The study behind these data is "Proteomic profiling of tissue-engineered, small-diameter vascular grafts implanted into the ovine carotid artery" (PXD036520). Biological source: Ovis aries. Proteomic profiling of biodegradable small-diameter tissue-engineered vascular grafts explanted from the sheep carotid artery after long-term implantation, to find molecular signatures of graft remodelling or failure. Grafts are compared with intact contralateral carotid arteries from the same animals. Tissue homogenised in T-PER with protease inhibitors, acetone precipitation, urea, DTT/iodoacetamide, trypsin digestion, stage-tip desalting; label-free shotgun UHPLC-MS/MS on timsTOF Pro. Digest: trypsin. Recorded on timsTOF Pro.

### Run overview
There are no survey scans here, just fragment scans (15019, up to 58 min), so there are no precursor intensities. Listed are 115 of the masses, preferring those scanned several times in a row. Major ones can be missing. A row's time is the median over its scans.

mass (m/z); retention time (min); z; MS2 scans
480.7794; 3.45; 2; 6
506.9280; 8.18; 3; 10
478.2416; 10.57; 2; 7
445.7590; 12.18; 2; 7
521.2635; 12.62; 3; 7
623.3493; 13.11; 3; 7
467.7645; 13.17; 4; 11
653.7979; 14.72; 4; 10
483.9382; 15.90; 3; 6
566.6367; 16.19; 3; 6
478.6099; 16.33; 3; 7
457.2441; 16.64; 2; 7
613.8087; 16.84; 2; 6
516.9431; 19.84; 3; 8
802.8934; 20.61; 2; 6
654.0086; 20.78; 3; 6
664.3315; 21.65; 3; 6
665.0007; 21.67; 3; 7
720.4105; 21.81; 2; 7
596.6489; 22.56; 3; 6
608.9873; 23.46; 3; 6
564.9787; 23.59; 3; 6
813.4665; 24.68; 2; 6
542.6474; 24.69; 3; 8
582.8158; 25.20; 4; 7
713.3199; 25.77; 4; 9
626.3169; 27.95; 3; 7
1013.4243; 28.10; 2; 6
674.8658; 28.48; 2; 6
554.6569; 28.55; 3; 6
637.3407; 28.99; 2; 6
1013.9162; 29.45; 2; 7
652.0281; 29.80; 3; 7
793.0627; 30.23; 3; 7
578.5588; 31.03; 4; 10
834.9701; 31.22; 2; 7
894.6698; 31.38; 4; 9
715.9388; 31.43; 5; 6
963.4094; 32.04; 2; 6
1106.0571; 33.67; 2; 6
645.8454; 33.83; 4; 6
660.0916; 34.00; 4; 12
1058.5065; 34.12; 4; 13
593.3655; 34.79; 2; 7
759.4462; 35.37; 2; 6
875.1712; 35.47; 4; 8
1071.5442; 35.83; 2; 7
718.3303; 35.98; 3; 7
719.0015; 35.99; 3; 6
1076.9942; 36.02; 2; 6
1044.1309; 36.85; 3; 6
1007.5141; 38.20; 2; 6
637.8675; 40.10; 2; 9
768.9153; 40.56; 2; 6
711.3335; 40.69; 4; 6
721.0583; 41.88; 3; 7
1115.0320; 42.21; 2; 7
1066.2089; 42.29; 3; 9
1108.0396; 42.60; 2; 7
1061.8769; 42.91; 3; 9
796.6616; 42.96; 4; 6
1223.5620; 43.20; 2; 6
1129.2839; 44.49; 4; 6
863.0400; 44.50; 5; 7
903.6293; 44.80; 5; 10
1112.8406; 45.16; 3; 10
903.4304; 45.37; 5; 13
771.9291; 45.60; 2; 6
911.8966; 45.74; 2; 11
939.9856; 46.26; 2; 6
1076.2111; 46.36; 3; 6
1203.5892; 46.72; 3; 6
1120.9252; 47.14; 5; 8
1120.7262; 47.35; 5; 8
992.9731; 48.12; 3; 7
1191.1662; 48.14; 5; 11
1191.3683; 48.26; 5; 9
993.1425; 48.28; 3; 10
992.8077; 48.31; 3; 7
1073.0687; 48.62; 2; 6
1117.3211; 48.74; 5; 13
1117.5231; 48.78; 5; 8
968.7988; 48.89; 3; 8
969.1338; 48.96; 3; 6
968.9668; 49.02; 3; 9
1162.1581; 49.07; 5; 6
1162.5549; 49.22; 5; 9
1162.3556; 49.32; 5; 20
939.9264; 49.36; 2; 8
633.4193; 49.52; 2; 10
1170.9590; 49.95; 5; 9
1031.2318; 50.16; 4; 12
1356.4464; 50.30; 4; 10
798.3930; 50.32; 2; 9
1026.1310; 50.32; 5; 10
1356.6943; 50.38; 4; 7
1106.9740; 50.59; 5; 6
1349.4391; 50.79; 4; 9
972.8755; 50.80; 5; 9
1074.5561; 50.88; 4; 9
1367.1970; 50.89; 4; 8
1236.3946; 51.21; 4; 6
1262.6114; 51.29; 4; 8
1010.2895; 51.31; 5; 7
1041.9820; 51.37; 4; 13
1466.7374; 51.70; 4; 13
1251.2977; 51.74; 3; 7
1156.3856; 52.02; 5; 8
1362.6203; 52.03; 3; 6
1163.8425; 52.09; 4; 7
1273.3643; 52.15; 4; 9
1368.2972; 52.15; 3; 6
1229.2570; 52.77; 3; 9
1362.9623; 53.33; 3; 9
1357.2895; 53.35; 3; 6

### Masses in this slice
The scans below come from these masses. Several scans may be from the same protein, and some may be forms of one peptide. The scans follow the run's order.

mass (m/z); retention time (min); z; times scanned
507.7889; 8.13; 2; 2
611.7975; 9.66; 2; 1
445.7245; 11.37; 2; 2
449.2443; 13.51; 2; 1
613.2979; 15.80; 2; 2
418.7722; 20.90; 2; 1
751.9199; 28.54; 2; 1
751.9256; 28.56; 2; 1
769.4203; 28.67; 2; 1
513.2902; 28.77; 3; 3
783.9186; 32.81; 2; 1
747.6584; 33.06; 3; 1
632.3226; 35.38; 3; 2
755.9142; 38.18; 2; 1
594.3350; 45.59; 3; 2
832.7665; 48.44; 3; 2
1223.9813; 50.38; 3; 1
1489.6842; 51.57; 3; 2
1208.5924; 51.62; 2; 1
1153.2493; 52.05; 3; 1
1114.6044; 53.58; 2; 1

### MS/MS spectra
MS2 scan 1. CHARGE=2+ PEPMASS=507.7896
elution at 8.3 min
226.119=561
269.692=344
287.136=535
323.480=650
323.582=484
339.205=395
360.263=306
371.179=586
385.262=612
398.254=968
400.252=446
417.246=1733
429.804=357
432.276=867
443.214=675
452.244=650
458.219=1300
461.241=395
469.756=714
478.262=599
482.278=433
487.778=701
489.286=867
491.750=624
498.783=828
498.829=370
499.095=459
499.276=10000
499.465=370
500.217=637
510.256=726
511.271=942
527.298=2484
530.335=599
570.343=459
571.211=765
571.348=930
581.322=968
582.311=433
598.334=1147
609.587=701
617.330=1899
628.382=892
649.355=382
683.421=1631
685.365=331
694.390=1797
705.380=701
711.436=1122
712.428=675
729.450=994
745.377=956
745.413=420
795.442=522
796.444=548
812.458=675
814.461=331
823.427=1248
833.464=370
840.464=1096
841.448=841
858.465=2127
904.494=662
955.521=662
Candidate sequences:
1. RLQEALER [80%]
Source protein: Caldesmon 1 (CALD1, A0AC11AMB6), if the peptide is right
Peak identities: {"287.136": "y2-NH3", "398.254": "b3", "417.246": "y3", "443.214": "internal-EALE", "498.783": "parent-H2O++", "499.276": "parent-NH3++", "527.298": "b4", "570.343": "a5", "598.334": "b5", "617.330": "y5", "694.390": "b6-NH3", "823.427": "b7-NH3", "840.464": "b7", "841.448": "y7-NH3", "858.465": "y7"}

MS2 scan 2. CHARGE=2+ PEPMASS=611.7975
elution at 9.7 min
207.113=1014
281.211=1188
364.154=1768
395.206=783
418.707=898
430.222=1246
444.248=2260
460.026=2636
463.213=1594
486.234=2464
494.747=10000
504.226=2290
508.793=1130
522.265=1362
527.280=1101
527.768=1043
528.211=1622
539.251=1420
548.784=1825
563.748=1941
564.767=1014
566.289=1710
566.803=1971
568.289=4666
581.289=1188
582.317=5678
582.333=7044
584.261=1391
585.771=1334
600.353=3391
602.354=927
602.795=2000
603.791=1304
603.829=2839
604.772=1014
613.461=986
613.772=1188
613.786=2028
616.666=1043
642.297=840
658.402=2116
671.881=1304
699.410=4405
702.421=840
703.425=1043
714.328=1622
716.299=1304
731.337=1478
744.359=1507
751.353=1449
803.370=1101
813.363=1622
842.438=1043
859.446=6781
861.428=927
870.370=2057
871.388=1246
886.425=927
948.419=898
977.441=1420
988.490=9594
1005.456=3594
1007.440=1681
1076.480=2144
Candidate sequences:
1. SFEC(cam)VRPEAK [99%]
Source protein: Complement factor I (CFI, A0AC11CI71)
Peak identities: {"207.113": "a2", "364.154": "b3", "430.222": "y7++", "444.248": "y4", "486.234": "y8-NH3++", "494.747": "y8++", "568.289": "y9++", "582.333": "y5-H2O", "600.353": "y5", "602.795": "parent-H2O++", "699.410": "y6", "859.446": "y7", "988.490": "y8", "1005.456": "b8", "1076.480": "b9"}

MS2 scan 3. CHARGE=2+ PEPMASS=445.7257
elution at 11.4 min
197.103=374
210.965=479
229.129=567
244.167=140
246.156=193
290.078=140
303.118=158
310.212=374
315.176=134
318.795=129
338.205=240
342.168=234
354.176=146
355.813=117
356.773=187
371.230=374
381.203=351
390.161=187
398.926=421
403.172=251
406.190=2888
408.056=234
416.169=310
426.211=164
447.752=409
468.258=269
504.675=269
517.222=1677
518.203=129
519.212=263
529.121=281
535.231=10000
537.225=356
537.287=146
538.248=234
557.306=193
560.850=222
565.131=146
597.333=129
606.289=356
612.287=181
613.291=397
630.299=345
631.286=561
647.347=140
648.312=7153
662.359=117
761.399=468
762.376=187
Candidate sequences:
1. ELIEC(cam)AR [99%]
Source protein: Uncharacterized protein (JEQ12_009055, A0A6P3E171)
Peak identities: {"229.129": "y2-NH3", "246.156": "y2", "290.078": "internal-EC(cam)", "338.205": "b3-H2O", "381.203": "y6++", "406.190": "y3", "517.222": "y4-H2O", "518.203": "y4-NH3", "535.231": "y4", "630.299": "y5-H2O", "631.286": "y5-NH3", "648.312": "y5", "761.399": "y6"}

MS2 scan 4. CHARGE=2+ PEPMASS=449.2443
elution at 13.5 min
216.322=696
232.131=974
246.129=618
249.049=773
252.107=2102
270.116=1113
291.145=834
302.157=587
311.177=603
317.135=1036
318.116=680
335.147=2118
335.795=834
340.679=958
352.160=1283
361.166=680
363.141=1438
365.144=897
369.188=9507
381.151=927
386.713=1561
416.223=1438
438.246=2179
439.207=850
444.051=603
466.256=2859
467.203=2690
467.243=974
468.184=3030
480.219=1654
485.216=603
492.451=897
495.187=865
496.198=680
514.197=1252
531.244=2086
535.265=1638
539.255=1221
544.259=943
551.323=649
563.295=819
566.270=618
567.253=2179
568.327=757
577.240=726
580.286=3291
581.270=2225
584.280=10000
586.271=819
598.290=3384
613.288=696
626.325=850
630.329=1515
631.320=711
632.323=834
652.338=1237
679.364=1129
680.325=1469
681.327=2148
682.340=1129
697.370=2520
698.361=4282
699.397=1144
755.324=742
Candidate sequences:
1. SLISQHNV [95%]
Source protein: Complement factor I (CFI, A0AC11CI71)
Peak identities: {"232.131": "y2", "352.160": "y3-NH3", "369.188": "y3", "467.203": "internal-SQHN", "480.219": "y4-NH3", "566.270": "y5-H2O", "567.253": "y5-NH3", "584.280": "y5", "679.364": "y6-H2O", "680.325": "y6-NH3", "697.370": "y6"}

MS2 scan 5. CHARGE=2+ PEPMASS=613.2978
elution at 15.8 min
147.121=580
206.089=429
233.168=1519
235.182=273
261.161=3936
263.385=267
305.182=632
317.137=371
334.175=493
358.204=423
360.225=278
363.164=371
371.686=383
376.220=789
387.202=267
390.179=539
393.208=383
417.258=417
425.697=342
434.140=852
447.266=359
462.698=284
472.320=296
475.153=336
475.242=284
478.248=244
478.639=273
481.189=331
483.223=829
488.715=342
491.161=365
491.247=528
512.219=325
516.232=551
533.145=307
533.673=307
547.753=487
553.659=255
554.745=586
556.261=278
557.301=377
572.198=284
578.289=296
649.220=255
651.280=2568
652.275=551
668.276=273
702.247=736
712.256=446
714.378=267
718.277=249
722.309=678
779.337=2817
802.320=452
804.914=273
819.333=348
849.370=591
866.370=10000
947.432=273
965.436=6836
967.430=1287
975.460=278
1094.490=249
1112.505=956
Candidate sequences:
1. LFVSGAC(cam)DASAK [99%]
Source protein: G protein subunit beta 1 (GNB1, A0AC11BAR7)
Peak identities: {"233.168": "a2", "261.161": "b2", "305.182": "y3", "317.137": "y6-H2O++", "334.175": "internal-FVS", "358.204": "y4-H2O", "360.225": "b3", "376.220": "y4", "447.266": "b4", "483.223": "y10++", "491.247": "y5", "547.753": "y11-H2O++", "651.280": "y6", "722.309": "y7", "779.337": "y8", "866.370": "y9", "947.432": "y10-H2O", "965.436": "y10", "1094.490": "y11-H2O", "1112.505": "y11"}

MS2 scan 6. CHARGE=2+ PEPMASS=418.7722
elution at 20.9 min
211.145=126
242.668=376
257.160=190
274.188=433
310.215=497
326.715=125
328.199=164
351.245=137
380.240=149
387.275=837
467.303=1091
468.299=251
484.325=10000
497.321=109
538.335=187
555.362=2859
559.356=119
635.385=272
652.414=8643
Candidate sequences:
1. ALPAPIVR [99%]
Source protein: Ig mu chain C region (JEQ12_008126, A0A835ZX73)
Peak identities: {"211.145": "internal-LP", "242.668": "y4++", "257.160": "y2-NH3", "274.188": "y2", "310.215": "internal-PIV", "326.715": "y6++", "387.275": "y3", "467.303": "y4-NH3", "484.325": "y4", "538.335": "y5-NH3", "555.362": "y5", "635.385": "y6-NH3", "652.414": "y6"}

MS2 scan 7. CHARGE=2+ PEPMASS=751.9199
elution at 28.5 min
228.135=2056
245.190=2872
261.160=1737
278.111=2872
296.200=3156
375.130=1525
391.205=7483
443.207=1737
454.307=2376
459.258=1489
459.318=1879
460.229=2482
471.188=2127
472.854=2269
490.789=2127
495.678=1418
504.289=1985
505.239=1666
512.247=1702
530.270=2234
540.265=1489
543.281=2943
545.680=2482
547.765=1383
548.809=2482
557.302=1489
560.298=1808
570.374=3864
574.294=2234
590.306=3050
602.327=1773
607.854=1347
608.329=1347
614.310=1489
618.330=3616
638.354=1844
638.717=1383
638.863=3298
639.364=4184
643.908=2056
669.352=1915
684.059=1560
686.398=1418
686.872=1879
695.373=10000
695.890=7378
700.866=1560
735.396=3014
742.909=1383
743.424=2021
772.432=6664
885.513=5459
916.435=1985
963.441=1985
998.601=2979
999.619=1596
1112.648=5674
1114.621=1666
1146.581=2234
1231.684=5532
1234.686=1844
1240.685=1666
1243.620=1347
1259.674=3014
Candidate sequences:
1. LNYNLLSDRGLPK [99%]
Source protein: LRRNT domain-containing protein (JEQ12_003477, A0A835ZZ17)
Peak identities: {"228.135": "b2", "391.205": "b3", "490.789": "y9-H2O++", "505.239": "b4", "570.374": "y5", "618.330": "b5", "638.354": "y11++", "686.872": "y12-NH3++", "695.373": "y12++", "742.909": "parent-H2O++", "772.432": "y7", "885.513": "y8", "916.435": "b8-NH3", "998.601": "y9", "1112.648": "y10", "1146.581": "b10", "1231.684": "a11", "1259.674": "b11"}

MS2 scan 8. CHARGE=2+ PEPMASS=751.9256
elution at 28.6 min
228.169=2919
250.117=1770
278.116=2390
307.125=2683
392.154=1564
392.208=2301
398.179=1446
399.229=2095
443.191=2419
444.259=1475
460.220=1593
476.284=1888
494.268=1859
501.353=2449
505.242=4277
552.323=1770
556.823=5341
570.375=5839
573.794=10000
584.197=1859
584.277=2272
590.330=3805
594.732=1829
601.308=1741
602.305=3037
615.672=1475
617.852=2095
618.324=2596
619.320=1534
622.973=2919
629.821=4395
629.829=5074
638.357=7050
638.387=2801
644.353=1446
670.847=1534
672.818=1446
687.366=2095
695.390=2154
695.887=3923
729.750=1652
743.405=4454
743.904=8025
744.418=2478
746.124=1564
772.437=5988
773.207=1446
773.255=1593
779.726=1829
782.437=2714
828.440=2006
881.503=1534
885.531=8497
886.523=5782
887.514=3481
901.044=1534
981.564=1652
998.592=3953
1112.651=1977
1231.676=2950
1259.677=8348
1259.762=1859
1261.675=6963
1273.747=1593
Same precursor as scan 7 and at about the same time. Shared peaks include scan 7's b11, y5, y7, y8, y9, y10, y11++ and y12++.
Candidate sequences:
1. LNYNLLSDRGLPK [99%]
Source protein: LRRNT domain-containing protein (JEQ12_003477, A0A835ZZ17)
Peak identities: {"505.242": "b4", "556.823": "y10++", "570.375": "y5", "573.794": "b10++", "590.330": "a5", "601.308": "b5-NH3", "618.324": "b5", "638.357": "y11++", "695.390": "y12++", "743.405": "parent-NH3++", "743.904": "parent-NH3++ isotope", "772.437": "y7", "885.531": "y8", "981.564": "y9-NH3", "998.592": "y9", "1112.651": "y10", "1231.676": "a11", "1259.677": "b11"}

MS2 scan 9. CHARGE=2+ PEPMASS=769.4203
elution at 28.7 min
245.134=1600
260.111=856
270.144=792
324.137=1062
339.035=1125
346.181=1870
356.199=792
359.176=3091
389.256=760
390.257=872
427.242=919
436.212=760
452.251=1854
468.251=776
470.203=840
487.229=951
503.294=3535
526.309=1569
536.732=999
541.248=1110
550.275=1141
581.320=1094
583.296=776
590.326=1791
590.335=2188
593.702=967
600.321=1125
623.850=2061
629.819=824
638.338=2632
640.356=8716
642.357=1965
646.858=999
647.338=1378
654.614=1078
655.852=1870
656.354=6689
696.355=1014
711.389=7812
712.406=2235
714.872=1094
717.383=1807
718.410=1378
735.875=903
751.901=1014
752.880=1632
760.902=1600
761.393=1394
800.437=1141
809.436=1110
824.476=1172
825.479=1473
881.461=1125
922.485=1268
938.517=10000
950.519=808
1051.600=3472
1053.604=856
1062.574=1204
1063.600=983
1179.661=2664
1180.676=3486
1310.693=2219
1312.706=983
Candidate sequences:
1. NLMQLNLAHNTLR [99%]
Source protein: LRRNT domain-containing protein (JEQ12_003477, A0A835ZZ17)
Peak identities: {"245.134": "internal-LM", "356.199": "y6++", "359.176": "b3", "389.256": "y3", "470.203": "b4-NH3", "487.229": "b4", "503.294": "y4", "526.309": "y9++", "581.320": "y10-H2O++", "583.296": "b5-NH3", "590.335": "y10++", "600.321": "b5", "640.356": "y5", "646.858": "y11-H2O++", "647.338": "y11-NH3++", "655.852": "y11++", "696.355": "b6-H2O", "711.389": "y6", "712.406": "y12++", "760.902": "parent-NH3++", "809.436": "b7-H2O", "824.476": "y7", "881.461": "b8-NH3", "938.517": "y8", "1051.600": "y9", "1179.661": "y10", "1310.693": "y11"}

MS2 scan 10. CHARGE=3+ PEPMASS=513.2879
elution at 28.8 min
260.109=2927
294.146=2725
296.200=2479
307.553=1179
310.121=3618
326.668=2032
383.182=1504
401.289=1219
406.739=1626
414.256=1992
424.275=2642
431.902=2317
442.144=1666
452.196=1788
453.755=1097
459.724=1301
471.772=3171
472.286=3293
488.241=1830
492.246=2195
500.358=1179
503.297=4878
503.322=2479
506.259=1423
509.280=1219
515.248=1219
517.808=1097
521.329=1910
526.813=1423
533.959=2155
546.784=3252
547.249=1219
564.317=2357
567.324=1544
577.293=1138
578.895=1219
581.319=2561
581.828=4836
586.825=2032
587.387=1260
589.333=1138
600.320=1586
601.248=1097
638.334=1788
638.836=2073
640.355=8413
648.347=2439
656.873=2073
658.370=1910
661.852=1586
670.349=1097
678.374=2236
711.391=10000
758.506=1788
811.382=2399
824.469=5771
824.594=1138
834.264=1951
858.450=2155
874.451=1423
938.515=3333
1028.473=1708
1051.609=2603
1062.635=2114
Same neutral mass as scan 9, in a different charge state and at about the same time. The peaks in common include scan 9's b5, y4, y5, y6, y7, y8 and y9.
Candidate sequences:
1. NLMQLNLAHNTLR [90%]
Source protein: LRRNT domain-containing protein (JEQ12_003477, A0A835ZZ17)
Peak identities: {"503.297": "y4", "581.319": "y10-H2O++", "581.828": "y10-NH3++", "600.320": "b5", "640.355": "y5", "711.391": "y6", "824.469": "y7", "938.515": "y8", "1051.609": "y9"}

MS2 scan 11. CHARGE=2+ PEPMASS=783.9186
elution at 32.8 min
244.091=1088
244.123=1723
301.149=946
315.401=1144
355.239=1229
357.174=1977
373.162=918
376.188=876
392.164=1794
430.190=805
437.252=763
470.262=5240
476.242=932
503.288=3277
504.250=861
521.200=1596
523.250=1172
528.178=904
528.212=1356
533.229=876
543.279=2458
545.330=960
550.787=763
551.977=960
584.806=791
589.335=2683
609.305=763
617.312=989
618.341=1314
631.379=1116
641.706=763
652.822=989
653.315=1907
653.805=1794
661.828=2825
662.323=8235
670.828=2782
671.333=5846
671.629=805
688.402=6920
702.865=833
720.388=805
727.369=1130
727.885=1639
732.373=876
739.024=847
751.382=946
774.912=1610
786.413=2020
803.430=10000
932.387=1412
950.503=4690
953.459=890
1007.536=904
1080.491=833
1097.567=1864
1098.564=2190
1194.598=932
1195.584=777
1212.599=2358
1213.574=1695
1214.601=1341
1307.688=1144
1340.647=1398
Candidate sequences:
1. LLQDFFSGKELNR [99%]
Source protein: a variant or close relative of CXADR-like membrane protein (JEQ12_006026, A0A835ZSZ7)
Peak identities: {"355.239": "b3", "357.174": "internal-LQD", "470.262": "b4", "661.828": "y11-H2O++", "662.323": "y11-NH3++", "670.828": "y11++", "727.369": "y12++", "774.912": "parent-H2O++", "786.413": "y7-NH3", "803.430": "y7", "950.503": "y8", "1097.567": "y9", "1098.564": "y9 isotope", "1194.598": "y10-H2O", "1195.584": "y10-NH3", "1212.599": "y10", "1340.647": "y11"}

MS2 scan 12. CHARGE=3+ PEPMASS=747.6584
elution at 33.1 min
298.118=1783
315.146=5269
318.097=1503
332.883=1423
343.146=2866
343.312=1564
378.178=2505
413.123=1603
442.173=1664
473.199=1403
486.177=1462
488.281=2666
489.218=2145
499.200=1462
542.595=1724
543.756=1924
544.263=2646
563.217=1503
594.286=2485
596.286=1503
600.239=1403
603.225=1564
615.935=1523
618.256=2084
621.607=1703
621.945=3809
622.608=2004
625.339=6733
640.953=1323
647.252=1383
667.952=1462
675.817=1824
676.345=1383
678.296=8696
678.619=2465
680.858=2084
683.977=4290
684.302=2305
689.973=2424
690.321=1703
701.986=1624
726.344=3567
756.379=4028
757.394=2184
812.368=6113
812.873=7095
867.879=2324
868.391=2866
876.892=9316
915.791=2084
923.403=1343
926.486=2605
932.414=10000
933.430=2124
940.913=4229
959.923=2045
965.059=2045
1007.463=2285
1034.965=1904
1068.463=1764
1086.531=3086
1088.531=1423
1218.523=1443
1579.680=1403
Candidate sequences:
1. SSWQEGDTYTC(cam)AVMHEALR [99%]
Source protein: Ig mu chain C region (JEQ12_008126, A0A835ZX73)
Peak identities: {"315.146": "internal-WQ", "343.146": "b3-H2O", "488.281": "y4", "489.218": "b4", "543.756": "y9++", "594.286": "y10++", "600.239": "b5-H2O", "618.256": "b5", "625.339": "y5", "675.817": "y11++", "726.344": "y12++", "756.379": "y6", "812.368": "y14++", "812.873": "y14++ isotope", "867.879": "y15-H2O++", "876.892": "y15++", "926.486": "y8", "932.414": "y16-NH3++", "940.913": "y16++", "1068.463": "y18-H2O++", "1086.531": "y9"}

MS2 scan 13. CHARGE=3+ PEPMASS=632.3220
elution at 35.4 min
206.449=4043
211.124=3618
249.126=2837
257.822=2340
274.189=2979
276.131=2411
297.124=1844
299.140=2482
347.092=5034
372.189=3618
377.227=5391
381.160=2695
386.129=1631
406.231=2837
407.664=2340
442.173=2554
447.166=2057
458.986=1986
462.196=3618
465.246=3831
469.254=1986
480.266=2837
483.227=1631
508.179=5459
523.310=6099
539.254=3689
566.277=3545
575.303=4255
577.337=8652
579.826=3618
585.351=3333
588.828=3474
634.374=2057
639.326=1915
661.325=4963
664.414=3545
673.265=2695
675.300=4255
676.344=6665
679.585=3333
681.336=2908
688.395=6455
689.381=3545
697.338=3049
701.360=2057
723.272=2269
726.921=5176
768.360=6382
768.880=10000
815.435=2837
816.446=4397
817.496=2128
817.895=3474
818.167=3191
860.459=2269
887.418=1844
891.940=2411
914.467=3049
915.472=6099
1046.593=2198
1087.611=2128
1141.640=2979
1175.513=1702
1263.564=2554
Candidate sequences:
1. LFVSGAC(cam)DASAKLWDVR [90%]
Source protein: G protein subunit beta 1 (GNB1, A0AC11BAR7)
Peak identities: {"274.189": "y2", "372.189": "y3-NH3", "575.303": "y4", "768.360": "y14++", "817.895": "y15++"}

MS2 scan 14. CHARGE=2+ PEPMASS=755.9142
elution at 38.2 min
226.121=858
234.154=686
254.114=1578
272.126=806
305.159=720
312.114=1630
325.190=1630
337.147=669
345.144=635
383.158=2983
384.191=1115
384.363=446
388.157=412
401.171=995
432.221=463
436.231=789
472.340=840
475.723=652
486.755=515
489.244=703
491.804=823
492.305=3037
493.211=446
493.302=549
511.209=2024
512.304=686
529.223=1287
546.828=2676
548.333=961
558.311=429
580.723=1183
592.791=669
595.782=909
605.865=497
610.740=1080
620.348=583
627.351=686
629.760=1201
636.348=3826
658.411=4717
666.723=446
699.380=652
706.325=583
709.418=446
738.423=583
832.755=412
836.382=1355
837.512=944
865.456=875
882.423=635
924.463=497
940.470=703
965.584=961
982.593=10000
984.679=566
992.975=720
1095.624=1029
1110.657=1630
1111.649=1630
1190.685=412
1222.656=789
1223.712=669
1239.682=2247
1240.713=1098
Candidate sequences:
1. (ac)-AASEQPQVGELLVK [90%]
Source protein: Galactokinase (JEQ12_002450, A0A6P3YP77)
Peak identities: {"254.114": "b3-H2O", "272.126": "b3", "383.158": "b4-H2O", "401.171": "b4", "472.340": "y4", "491.804": "y9++", "511.209": "b5-H2O", "529.223": "b5", "546.828": "y10-H2O++", "620.348": "y11++", "658.411": "y6", "699.380": "y13++", "836.382": "b8-NH3", "965.584": "y9-NH3", "982.593": "y9", "1110.657": "y10", "1222.656": "y11-NH3", "1239.682": "y11"}

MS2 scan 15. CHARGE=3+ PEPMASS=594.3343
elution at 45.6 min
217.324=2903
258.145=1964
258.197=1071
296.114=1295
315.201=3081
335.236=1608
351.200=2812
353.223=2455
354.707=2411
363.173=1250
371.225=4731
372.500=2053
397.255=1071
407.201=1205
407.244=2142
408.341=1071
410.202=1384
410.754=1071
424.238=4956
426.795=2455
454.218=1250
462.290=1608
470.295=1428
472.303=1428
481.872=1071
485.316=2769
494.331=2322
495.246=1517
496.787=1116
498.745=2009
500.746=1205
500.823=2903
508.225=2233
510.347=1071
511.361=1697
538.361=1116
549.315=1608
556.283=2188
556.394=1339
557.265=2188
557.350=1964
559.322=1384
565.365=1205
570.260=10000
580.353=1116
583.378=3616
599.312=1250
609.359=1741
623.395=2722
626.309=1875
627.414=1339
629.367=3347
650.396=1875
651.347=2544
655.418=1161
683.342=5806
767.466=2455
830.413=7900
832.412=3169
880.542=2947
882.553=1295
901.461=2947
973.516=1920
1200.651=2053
Candidate sequences:
1. VLEKLPSLAFLYMEK [99%]
Source protein: LRRNT domain-containing protein (JEQ12_003477, A0A835ZZ17)
Peak identities: {"258.145": "y2-H2O", "407.201": "y3", "470.295": "b4", "565.365": "b5-H2O", "570.260": "y4", "583.378": "b5", "629.367": "internal-PSLAFL", "683.342": "y5", "767.466": "b7", "830.413": "y6", "880.542": "b8", "901.461": "y7"}

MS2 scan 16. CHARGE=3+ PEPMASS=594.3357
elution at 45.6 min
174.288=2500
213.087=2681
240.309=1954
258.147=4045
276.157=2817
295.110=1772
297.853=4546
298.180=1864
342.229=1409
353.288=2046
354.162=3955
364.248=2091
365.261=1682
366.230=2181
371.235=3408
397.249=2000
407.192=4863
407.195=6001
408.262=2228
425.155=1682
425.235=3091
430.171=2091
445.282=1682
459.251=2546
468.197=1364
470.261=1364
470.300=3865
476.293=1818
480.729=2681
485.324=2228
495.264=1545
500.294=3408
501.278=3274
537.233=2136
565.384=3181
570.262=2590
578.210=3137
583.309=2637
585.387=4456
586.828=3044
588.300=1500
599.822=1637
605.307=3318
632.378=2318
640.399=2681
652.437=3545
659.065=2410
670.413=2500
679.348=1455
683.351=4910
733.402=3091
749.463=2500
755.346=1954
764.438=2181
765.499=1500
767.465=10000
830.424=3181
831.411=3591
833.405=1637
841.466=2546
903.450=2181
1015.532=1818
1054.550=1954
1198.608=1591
The same precursor as scan 15 and at about the same time. Recurring here: scan 15's b4, b7, y3, y4, y5 and y6.
Candidate sequences:
1. VLEKLPSLAFLYMEK [99%]
Source protein: LRRNT domain-containing protein (JEQ12_003477, A0A835ZZ17)
Peak identities: {"258.147": "y2-H2O", "276.157": "y2", "298.180": "internal-LPS", "407.195": "y3", "445.282": "internal-LAFL", "470.300": "b4", "476.293": "b9++", "495.264": "internal-AFLY", "570.262": "y4", "599.822": "y10++", "683.351": "y5", "749.463": "b7-H2O", "767.465": "b7", "830.424": "y6", "841.466": "y14++", "1198.608": "y10"}

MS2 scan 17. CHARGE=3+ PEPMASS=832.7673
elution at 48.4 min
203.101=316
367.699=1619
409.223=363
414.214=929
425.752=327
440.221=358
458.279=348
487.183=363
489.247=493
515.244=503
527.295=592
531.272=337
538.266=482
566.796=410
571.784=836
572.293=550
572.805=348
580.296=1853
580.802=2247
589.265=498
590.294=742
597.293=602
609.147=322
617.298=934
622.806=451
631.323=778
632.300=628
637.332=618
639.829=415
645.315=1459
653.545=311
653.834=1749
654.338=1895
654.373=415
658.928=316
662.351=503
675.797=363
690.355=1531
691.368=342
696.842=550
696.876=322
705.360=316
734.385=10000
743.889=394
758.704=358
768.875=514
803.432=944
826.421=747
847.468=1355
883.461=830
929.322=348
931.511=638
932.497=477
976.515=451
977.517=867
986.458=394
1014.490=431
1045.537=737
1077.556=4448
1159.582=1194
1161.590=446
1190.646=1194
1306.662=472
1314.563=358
Candidate sequences:
1. IHYLYLQNNFITELPVESFR [99%]
Source protein: LRRNT domain-containing protein (JEQ12_003477, A0A835ZZ17)
Peak identities: {"367.699": "y6++", "409.223": "y3", "414.214": "b3", "440.221": "internal-YLY", "489.247": "internal-NNFI", "527.295": "b4", "538.266": "y4", "571.784": "b9-NH3++", "580.296": "b9++", "580.802": "b9++ isotope", "637.332": "y5", "645.315": "b10-NH3++", "653.834": "b10++", "654.338": "b10++ isotope", "690.355": "b5", "734.385": "y6", "803.432": "b6", "847.468": "y7", "931.511": "b7", "976.515": "y8", "1045.537": "b8", "1077.556": "y9", "1159.582": "b9", "1161.590": "b19++", "1190.646": "y10", "1306.662": "b10"}

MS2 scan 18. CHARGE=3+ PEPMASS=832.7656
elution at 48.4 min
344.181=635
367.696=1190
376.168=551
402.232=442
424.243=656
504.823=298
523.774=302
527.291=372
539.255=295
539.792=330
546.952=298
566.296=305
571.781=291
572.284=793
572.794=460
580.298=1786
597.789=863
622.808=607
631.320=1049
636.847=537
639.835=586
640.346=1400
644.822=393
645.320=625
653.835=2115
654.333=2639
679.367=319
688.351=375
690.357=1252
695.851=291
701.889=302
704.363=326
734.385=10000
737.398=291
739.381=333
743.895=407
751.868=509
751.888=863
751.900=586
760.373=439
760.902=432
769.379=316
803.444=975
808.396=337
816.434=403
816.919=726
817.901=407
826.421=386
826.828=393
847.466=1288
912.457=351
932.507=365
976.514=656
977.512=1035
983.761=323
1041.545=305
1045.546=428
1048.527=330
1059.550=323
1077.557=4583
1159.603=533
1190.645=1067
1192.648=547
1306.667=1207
Same precursor as scan 17 and at about the same time. Shared peaks include that scan's b10, b10++, y6, y6++, y7, y8, y9 and y10.
Candidate sequences:
1. IHYLYLQNNFITELPVESFR [99%]
Source protein: LRRNT domain-containing protein (JEQ12_003477, A0A835ZZ17)
Peak identities: {"344.181": "internal-ITE", "367.696": "y6++", "402.232": "b6++", "424.243": "y7++", "527.291": "b4", "571.781": "b9-NH3++", "580.298": "b9++", "644.822": "b10-H2O++", "645.320": "b10-NH3++", "653.835": "b10++", "654.333": "b10++ isotope", "690.357": "b5", "734.385": "y6", "751.888": "b12-H2O++", "760.902": "b12++", "803.444": "b6", "816.919": "b13-NH3++", "847.466": "y7", "976.514": "y8", "1045.546": "b8", "1059.550": "y9-H2O", "1077.557": "y9", "1159.603": "b9", "1190.645": "y10", "1306.667": "b10"}

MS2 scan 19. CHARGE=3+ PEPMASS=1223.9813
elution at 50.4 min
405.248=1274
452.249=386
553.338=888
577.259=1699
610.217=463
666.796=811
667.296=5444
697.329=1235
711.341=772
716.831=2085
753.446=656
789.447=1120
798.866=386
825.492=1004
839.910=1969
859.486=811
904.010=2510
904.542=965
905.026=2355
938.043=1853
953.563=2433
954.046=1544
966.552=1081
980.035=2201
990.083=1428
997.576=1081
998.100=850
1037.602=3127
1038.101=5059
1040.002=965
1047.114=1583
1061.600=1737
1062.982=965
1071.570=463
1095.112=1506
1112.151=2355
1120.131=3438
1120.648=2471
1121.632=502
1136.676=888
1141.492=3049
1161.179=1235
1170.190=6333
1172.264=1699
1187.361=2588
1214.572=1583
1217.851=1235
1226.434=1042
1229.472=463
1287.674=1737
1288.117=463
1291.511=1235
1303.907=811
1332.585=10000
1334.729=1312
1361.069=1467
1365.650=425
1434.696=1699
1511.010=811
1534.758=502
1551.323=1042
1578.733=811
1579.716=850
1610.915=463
Candidate sequences: no reliable match

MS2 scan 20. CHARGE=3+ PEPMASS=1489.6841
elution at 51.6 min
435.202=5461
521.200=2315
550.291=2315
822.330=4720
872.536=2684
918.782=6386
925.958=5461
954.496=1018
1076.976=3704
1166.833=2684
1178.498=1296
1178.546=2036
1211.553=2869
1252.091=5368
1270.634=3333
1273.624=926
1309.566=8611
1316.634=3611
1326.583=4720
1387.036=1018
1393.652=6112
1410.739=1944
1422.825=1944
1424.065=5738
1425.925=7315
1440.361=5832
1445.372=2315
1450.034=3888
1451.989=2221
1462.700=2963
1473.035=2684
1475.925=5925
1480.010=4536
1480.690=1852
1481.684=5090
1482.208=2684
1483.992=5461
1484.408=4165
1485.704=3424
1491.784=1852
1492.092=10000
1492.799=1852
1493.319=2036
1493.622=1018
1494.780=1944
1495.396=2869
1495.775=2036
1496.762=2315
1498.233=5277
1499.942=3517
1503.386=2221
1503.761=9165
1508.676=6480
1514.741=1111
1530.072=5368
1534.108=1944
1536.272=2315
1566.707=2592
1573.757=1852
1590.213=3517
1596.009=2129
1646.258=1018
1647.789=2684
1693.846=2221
Candidate sequences:
1. GLFDEEMNEILTDPSDDTKGFFDPNTEENLTYLQLMER [60%]
Source protein: Plectin (PLEC, A0AC11DDR3), if the peptide is right
Peak identities: {"435.202": "y3", "822.330": "b7", "925.958": "y15++", "1178.498": "b10", "1273.624": "y21++", "1480.690": "y25++", "1483.992": "parent-NH3+++"}

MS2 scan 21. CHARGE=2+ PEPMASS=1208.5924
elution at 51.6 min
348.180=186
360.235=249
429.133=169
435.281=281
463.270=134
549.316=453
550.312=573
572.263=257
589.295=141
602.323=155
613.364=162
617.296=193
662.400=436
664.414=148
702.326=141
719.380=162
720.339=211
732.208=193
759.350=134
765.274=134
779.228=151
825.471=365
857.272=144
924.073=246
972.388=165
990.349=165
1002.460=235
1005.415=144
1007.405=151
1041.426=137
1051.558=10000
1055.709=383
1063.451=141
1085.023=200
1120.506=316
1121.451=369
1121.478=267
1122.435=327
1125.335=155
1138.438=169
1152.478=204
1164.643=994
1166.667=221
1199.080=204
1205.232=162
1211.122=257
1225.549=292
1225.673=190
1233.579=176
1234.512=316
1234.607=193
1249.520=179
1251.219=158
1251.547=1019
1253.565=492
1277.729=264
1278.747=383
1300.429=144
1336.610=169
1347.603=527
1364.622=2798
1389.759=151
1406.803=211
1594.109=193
Candidate sequences: none found
A peptide near this m/z would explain some peaks: VFIMDNC(cam)EELIPEYLNFIR (2+, m/z 1208.09): y4 549.316, y5 662.400, b6 720.339, y8 1051.558, y9 1164.643, b10 1251.547, y10 1277.729, b11 1364.622

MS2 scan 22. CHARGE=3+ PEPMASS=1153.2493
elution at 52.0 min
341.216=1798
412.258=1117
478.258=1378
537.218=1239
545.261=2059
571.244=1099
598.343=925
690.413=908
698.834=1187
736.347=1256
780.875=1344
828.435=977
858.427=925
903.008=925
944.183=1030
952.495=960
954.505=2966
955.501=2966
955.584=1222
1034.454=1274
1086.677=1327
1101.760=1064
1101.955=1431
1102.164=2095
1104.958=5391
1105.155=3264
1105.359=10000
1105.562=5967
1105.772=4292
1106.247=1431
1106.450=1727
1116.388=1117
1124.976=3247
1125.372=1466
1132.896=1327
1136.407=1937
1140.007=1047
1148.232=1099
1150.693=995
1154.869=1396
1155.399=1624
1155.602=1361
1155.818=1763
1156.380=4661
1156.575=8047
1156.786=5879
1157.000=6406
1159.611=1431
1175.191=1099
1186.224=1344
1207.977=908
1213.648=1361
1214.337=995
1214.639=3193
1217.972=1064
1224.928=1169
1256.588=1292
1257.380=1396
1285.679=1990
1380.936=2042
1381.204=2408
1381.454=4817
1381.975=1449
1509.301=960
Candidate sequences:
1. AATAPLLEAVDNLSAFASNPEFSSVPAQISPEGR(cit) [45%]
2. AATAPLLEAVDNLSAFASNPEFSSVPAQISPEGR selected as M+1 [5%]
Source protein: Uncharacterized protein (JEQ12_009055, A0A6P3E171), if the peptide is right
Peak identities (first sequence): {"858.427": "y8", "955.501": "y9"}

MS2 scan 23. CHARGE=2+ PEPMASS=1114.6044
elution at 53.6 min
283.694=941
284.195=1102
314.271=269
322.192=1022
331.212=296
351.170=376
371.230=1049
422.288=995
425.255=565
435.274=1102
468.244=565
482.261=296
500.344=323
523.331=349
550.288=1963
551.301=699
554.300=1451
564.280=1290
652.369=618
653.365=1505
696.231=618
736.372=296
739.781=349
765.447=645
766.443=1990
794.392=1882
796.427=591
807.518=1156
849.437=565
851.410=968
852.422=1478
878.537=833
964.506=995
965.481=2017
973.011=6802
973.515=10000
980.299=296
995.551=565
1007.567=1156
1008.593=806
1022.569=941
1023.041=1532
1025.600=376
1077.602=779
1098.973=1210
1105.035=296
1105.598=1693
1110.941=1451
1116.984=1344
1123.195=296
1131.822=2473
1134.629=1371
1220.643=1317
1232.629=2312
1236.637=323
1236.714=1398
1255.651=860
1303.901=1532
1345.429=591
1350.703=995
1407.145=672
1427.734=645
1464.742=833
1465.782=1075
Candidate sequences:
1. ALVPAAELLESGIIDWDLFR [99%]
Source protein: Plectin (PLEC, A0AC11DDR3)
Peak identities: {"284.195": "b3", "322.192": "y2", "371.230": "internal-SGII", "435.274": "y3", "482.261": "internal-PAAEL", "523.331": "b6", "550.288": "y4", "652.369": "b7", "736.372": "y5", "765.447": "b8", "851.410": "y6", "878.537": "b9", "964.506": "y7", "973.011": "y17++", "973.515": "y17++ isotope", "1007.567": "b10", "1105.598": "parent-H2O++"}

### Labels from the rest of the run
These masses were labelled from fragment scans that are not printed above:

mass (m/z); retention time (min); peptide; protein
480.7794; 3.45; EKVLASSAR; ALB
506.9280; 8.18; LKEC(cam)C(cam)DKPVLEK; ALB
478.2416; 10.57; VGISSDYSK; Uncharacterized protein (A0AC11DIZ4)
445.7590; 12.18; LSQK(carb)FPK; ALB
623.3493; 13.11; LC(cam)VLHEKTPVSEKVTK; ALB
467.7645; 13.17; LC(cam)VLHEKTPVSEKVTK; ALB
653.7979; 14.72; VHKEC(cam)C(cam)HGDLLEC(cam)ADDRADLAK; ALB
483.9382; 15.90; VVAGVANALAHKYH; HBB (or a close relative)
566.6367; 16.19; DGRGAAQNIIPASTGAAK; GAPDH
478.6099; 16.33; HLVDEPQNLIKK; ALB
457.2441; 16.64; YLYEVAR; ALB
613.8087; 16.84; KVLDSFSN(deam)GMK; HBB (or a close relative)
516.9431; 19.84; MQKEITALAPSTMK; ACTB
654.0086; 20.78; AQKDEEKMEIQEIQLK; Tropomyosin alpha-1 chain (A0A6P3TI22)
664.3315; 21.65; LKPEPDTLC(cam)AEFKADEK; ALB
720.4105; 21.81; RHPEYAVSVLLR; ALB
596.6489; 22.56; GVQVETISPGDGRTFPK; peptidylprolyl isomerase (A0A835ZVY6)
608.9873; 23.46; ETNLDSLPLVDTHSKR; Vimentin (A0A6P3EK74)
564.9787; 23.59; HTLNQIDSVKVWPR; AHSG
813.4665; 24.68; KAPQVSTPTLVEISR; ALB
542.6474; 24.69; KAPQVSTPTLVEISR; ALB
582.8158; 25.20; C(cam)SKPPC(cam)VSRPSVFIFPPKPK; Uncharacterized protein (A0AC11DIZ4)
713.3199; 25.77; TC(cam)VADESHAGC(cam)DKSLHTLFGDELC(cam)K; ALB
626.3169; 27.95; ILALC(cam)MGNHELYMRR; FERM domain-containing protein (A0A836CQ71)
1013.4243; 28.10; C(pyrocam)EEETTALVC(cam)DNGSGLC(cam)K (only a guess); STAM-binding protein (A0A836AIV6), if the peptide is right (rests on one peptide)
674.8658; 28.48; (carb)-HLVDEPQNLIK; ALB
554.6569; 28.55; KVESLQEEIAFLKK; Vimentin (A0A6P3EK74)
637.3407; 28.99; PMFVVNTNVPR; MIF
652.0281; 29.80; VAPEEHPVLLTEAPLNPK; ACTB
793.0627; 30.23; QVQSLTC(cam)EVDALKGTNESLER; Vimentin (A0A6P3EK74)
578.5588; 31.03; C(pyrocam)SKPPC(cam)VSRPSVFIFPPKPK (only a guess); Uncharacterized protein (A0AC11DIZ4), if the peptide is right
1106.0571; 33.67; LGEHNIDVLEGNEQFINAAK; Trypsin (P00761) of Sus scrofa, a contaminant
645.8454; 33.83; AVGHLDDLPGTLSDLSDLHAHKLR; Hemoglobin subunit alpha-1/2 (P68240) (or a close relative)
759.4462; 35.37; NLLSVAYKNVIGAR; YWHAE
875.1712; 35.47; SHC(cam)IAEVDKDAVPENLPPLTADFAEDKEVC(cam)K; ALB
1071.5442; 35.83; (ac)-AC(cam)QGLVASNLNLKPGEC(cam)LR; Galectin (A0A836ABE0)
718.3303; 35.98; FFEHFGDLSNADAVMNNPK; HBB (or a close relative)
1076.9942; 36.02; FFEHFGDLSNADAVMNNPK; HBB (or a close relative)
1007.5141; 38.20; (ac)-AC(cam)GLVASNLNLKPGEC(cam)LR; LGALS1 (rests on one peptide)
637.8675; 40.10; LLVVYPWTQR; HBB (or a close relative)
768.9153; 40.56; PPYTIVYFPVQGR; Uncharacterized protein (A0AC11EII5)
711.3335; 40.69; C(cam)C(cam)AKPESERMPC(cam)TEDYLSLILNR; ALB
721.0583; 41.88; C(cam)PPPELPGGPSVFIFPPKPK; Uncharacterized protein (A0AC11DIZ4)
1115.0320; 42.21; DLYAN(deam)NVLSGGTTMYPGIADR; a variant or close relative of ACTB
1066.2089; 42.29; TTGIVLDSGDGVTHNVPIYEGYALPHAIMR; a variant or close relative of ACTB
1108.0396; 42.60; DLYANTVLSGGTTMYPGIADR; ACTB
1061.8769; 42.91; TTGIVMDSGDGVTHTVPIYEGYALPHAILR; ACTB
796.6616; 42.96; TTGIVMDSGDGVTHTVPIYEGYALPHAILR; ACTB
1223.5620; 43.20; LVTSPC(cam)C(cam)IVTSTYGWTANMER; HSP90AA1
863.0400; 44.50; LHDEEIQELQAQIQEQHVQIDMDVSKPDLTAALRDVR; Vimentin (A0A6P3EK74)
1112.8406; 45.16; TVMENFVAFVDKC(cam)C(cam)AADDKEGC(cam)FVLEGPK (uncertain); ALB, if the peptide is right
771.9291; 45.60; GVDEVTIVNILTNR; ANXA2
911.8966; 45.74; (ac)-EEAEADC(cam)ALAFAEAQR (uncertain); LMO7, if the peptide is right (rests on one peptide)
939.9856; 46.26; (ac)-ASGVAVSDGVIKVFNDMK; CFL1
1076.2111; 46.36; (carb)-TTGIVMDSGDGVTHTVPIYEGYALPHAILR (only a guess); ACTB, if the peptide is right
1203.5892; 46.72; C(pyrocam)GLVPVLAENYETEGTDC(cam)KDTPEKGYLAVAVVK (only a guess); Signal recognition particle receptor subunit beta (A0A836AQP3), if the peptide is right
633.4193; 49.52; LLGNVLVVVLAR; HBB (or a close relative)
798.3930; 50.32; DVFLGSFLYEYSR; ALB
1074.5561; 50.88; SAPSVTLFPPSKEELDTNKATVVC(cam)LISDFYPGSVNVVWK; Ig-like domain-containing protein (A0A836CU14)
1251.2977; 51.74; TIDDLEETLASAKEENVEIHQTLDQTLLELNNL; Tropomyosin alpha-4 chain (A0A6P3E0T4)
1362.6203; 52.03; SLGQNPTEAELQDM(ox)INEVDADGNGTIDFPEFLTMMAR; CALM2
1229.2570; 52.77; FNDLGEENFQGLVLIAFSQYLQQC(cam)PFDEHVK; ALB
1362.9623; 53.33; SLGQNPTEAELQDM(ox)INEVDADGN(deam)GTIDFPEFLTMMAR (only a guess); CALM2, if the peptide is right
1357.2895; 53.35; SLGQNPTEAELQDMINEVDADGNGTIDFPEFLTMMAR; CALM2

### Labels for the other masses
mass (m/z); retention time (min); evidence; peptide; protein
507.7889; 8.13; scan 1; RLQEALER (uncertain); CALD1, if the peptide is right
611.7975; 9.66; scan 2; SFEC(cam)VRPEAK; CFI
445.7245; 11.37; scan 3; ELIEC(cam)AR; Uncharacterized protein (A0A6P3E171)
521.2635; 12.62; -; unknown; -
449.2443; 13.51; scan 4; SLISQHNV; CFI
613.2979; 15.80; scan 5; LFVSGAC(cam)DASAK; GNB1
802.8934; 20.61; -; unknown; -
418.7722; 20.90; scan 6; ALPAPIVR; Ig mu chain C region (A0A835ZX73)
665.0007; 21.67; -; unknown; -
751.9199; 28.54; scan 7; LNYNLLSDRGLPK; LRRNT domain-containing protein (A0A835ZZ17)
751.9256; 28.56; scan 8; LNYNLLSDRGLPK; LRRNT domain-containing protein (A0A835ZZ17)
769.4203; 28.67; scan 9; NLMQLNLAHNTLR; LRRNT domain-containing protein (A0A835ZZ17)
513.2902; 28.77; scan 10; NLMQLNLAHNTLR; LRRNT domain-containing protein (A0A835ZZ17)
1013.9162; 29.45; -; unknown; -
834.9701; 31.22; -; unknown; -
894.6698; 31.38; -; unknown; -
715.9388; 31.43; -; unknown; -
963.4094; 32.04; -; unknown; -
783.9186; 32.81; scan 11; LLQDFFSGKELNR; a variant or close relative of CXADR-like membrane protein (A0A835ZSZ7)
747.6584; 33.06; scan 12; SSWQEGDTYTC(cam)AVMHEALR; Ig mu chain C region (A0A835ZX73)
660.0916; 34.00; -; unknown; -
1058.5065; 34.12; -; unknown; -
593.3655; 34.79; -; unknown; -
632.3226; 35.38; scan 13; LFVSGAC(cam)DASAKLWDVR; GNB1
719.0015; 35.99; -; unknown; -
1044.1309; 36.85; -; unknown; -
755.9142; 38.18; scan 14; (ac)-AASEQPQVGELLVK; Galactokinase (A0A6P3YP77)
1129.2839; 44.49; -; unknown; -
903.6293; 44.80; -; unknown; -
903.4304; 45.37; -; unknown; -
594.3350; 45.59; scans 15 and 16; VLEKLPSLAFLYMEK; LRRNT domain-containing protein (A0A835ZZ17)
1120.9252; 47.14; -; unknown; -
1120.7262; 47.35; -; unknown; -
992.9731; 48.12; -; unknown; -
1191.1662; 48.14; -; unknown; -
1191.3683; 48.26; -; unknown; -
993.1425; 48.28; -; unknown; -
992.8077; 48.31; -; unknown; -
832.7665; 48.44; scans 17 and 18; IHYLYLQNNFITELPVESFR; LRRNT domain-containing protein (A0A835ZZ17)
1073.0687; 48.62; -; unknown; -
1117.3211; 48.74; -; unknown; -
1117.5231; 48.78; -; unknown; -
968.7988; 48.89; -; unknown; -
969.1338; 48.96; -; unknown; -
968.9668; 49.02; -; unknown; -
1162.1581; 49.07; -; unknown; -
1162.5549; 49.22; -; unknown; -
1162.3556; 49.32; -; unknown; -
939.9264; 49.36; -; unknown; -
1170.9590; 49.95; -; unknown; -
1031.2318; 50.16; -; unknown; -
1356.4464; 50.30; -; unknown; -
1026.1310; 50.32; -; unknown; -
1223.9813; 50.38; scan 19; unknown; -
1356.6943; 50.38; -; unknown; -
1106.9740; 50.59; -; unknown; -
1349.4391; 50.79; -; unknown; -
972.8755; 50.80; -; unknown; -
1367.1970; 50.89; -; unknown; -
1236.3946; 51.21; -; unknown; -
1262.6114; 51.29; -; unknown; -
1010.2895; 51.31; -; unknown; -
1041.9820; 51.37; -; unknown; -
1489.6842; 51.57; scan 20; GLFDEEMNEILTDPSDDTKGFFDPNTEENLTYLQLMER (uncertain); PLEC, if the peptide is right
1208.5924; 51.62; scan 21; unknown; -
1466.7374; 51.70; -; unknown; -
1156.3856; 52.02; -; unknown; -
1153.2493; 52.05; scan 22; AATAPLLEAVDNLSAFASNPEFSSVPAQISPEGR(cit) (only a guess); Uncharacterized protein (A0A6P3E171), if the peptide is right
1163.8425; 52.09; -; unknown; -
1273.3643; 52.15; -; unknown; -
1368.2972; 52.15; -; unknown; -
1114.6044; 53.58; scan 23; ALVPAAELLESGIIDWDLFR; PLEC

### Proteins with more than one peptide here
- Scans 2 and 4: 2 peptides of Complement factor I (CFI, A0AC11CI71). These scans cover residues 164-173 and 646-653 of its 653 residues.
- Scans 5 and 13: 2 peptides of G protein subunit beta 1 (GNB1, A0AC11BAR7). These scans cover residues 198-214 of its 340 residues.
- Scans 6 and 12: 2 peptides of Ig mu chain C region (JEQ12_008126, A0A835ZX73). These scans cover residues 1204-1211 and 1294-1312 of its 1396 residues.
- Scans 7, 8, 9, 10, 15, 16, 17 and 18: 4 peptides of LRRNT domain-containing protein (JEQ12_003477, A0A835ZZ17). These scans cover residues 260-279, 301-315, 378-390 and 429-441 of its 538 residues.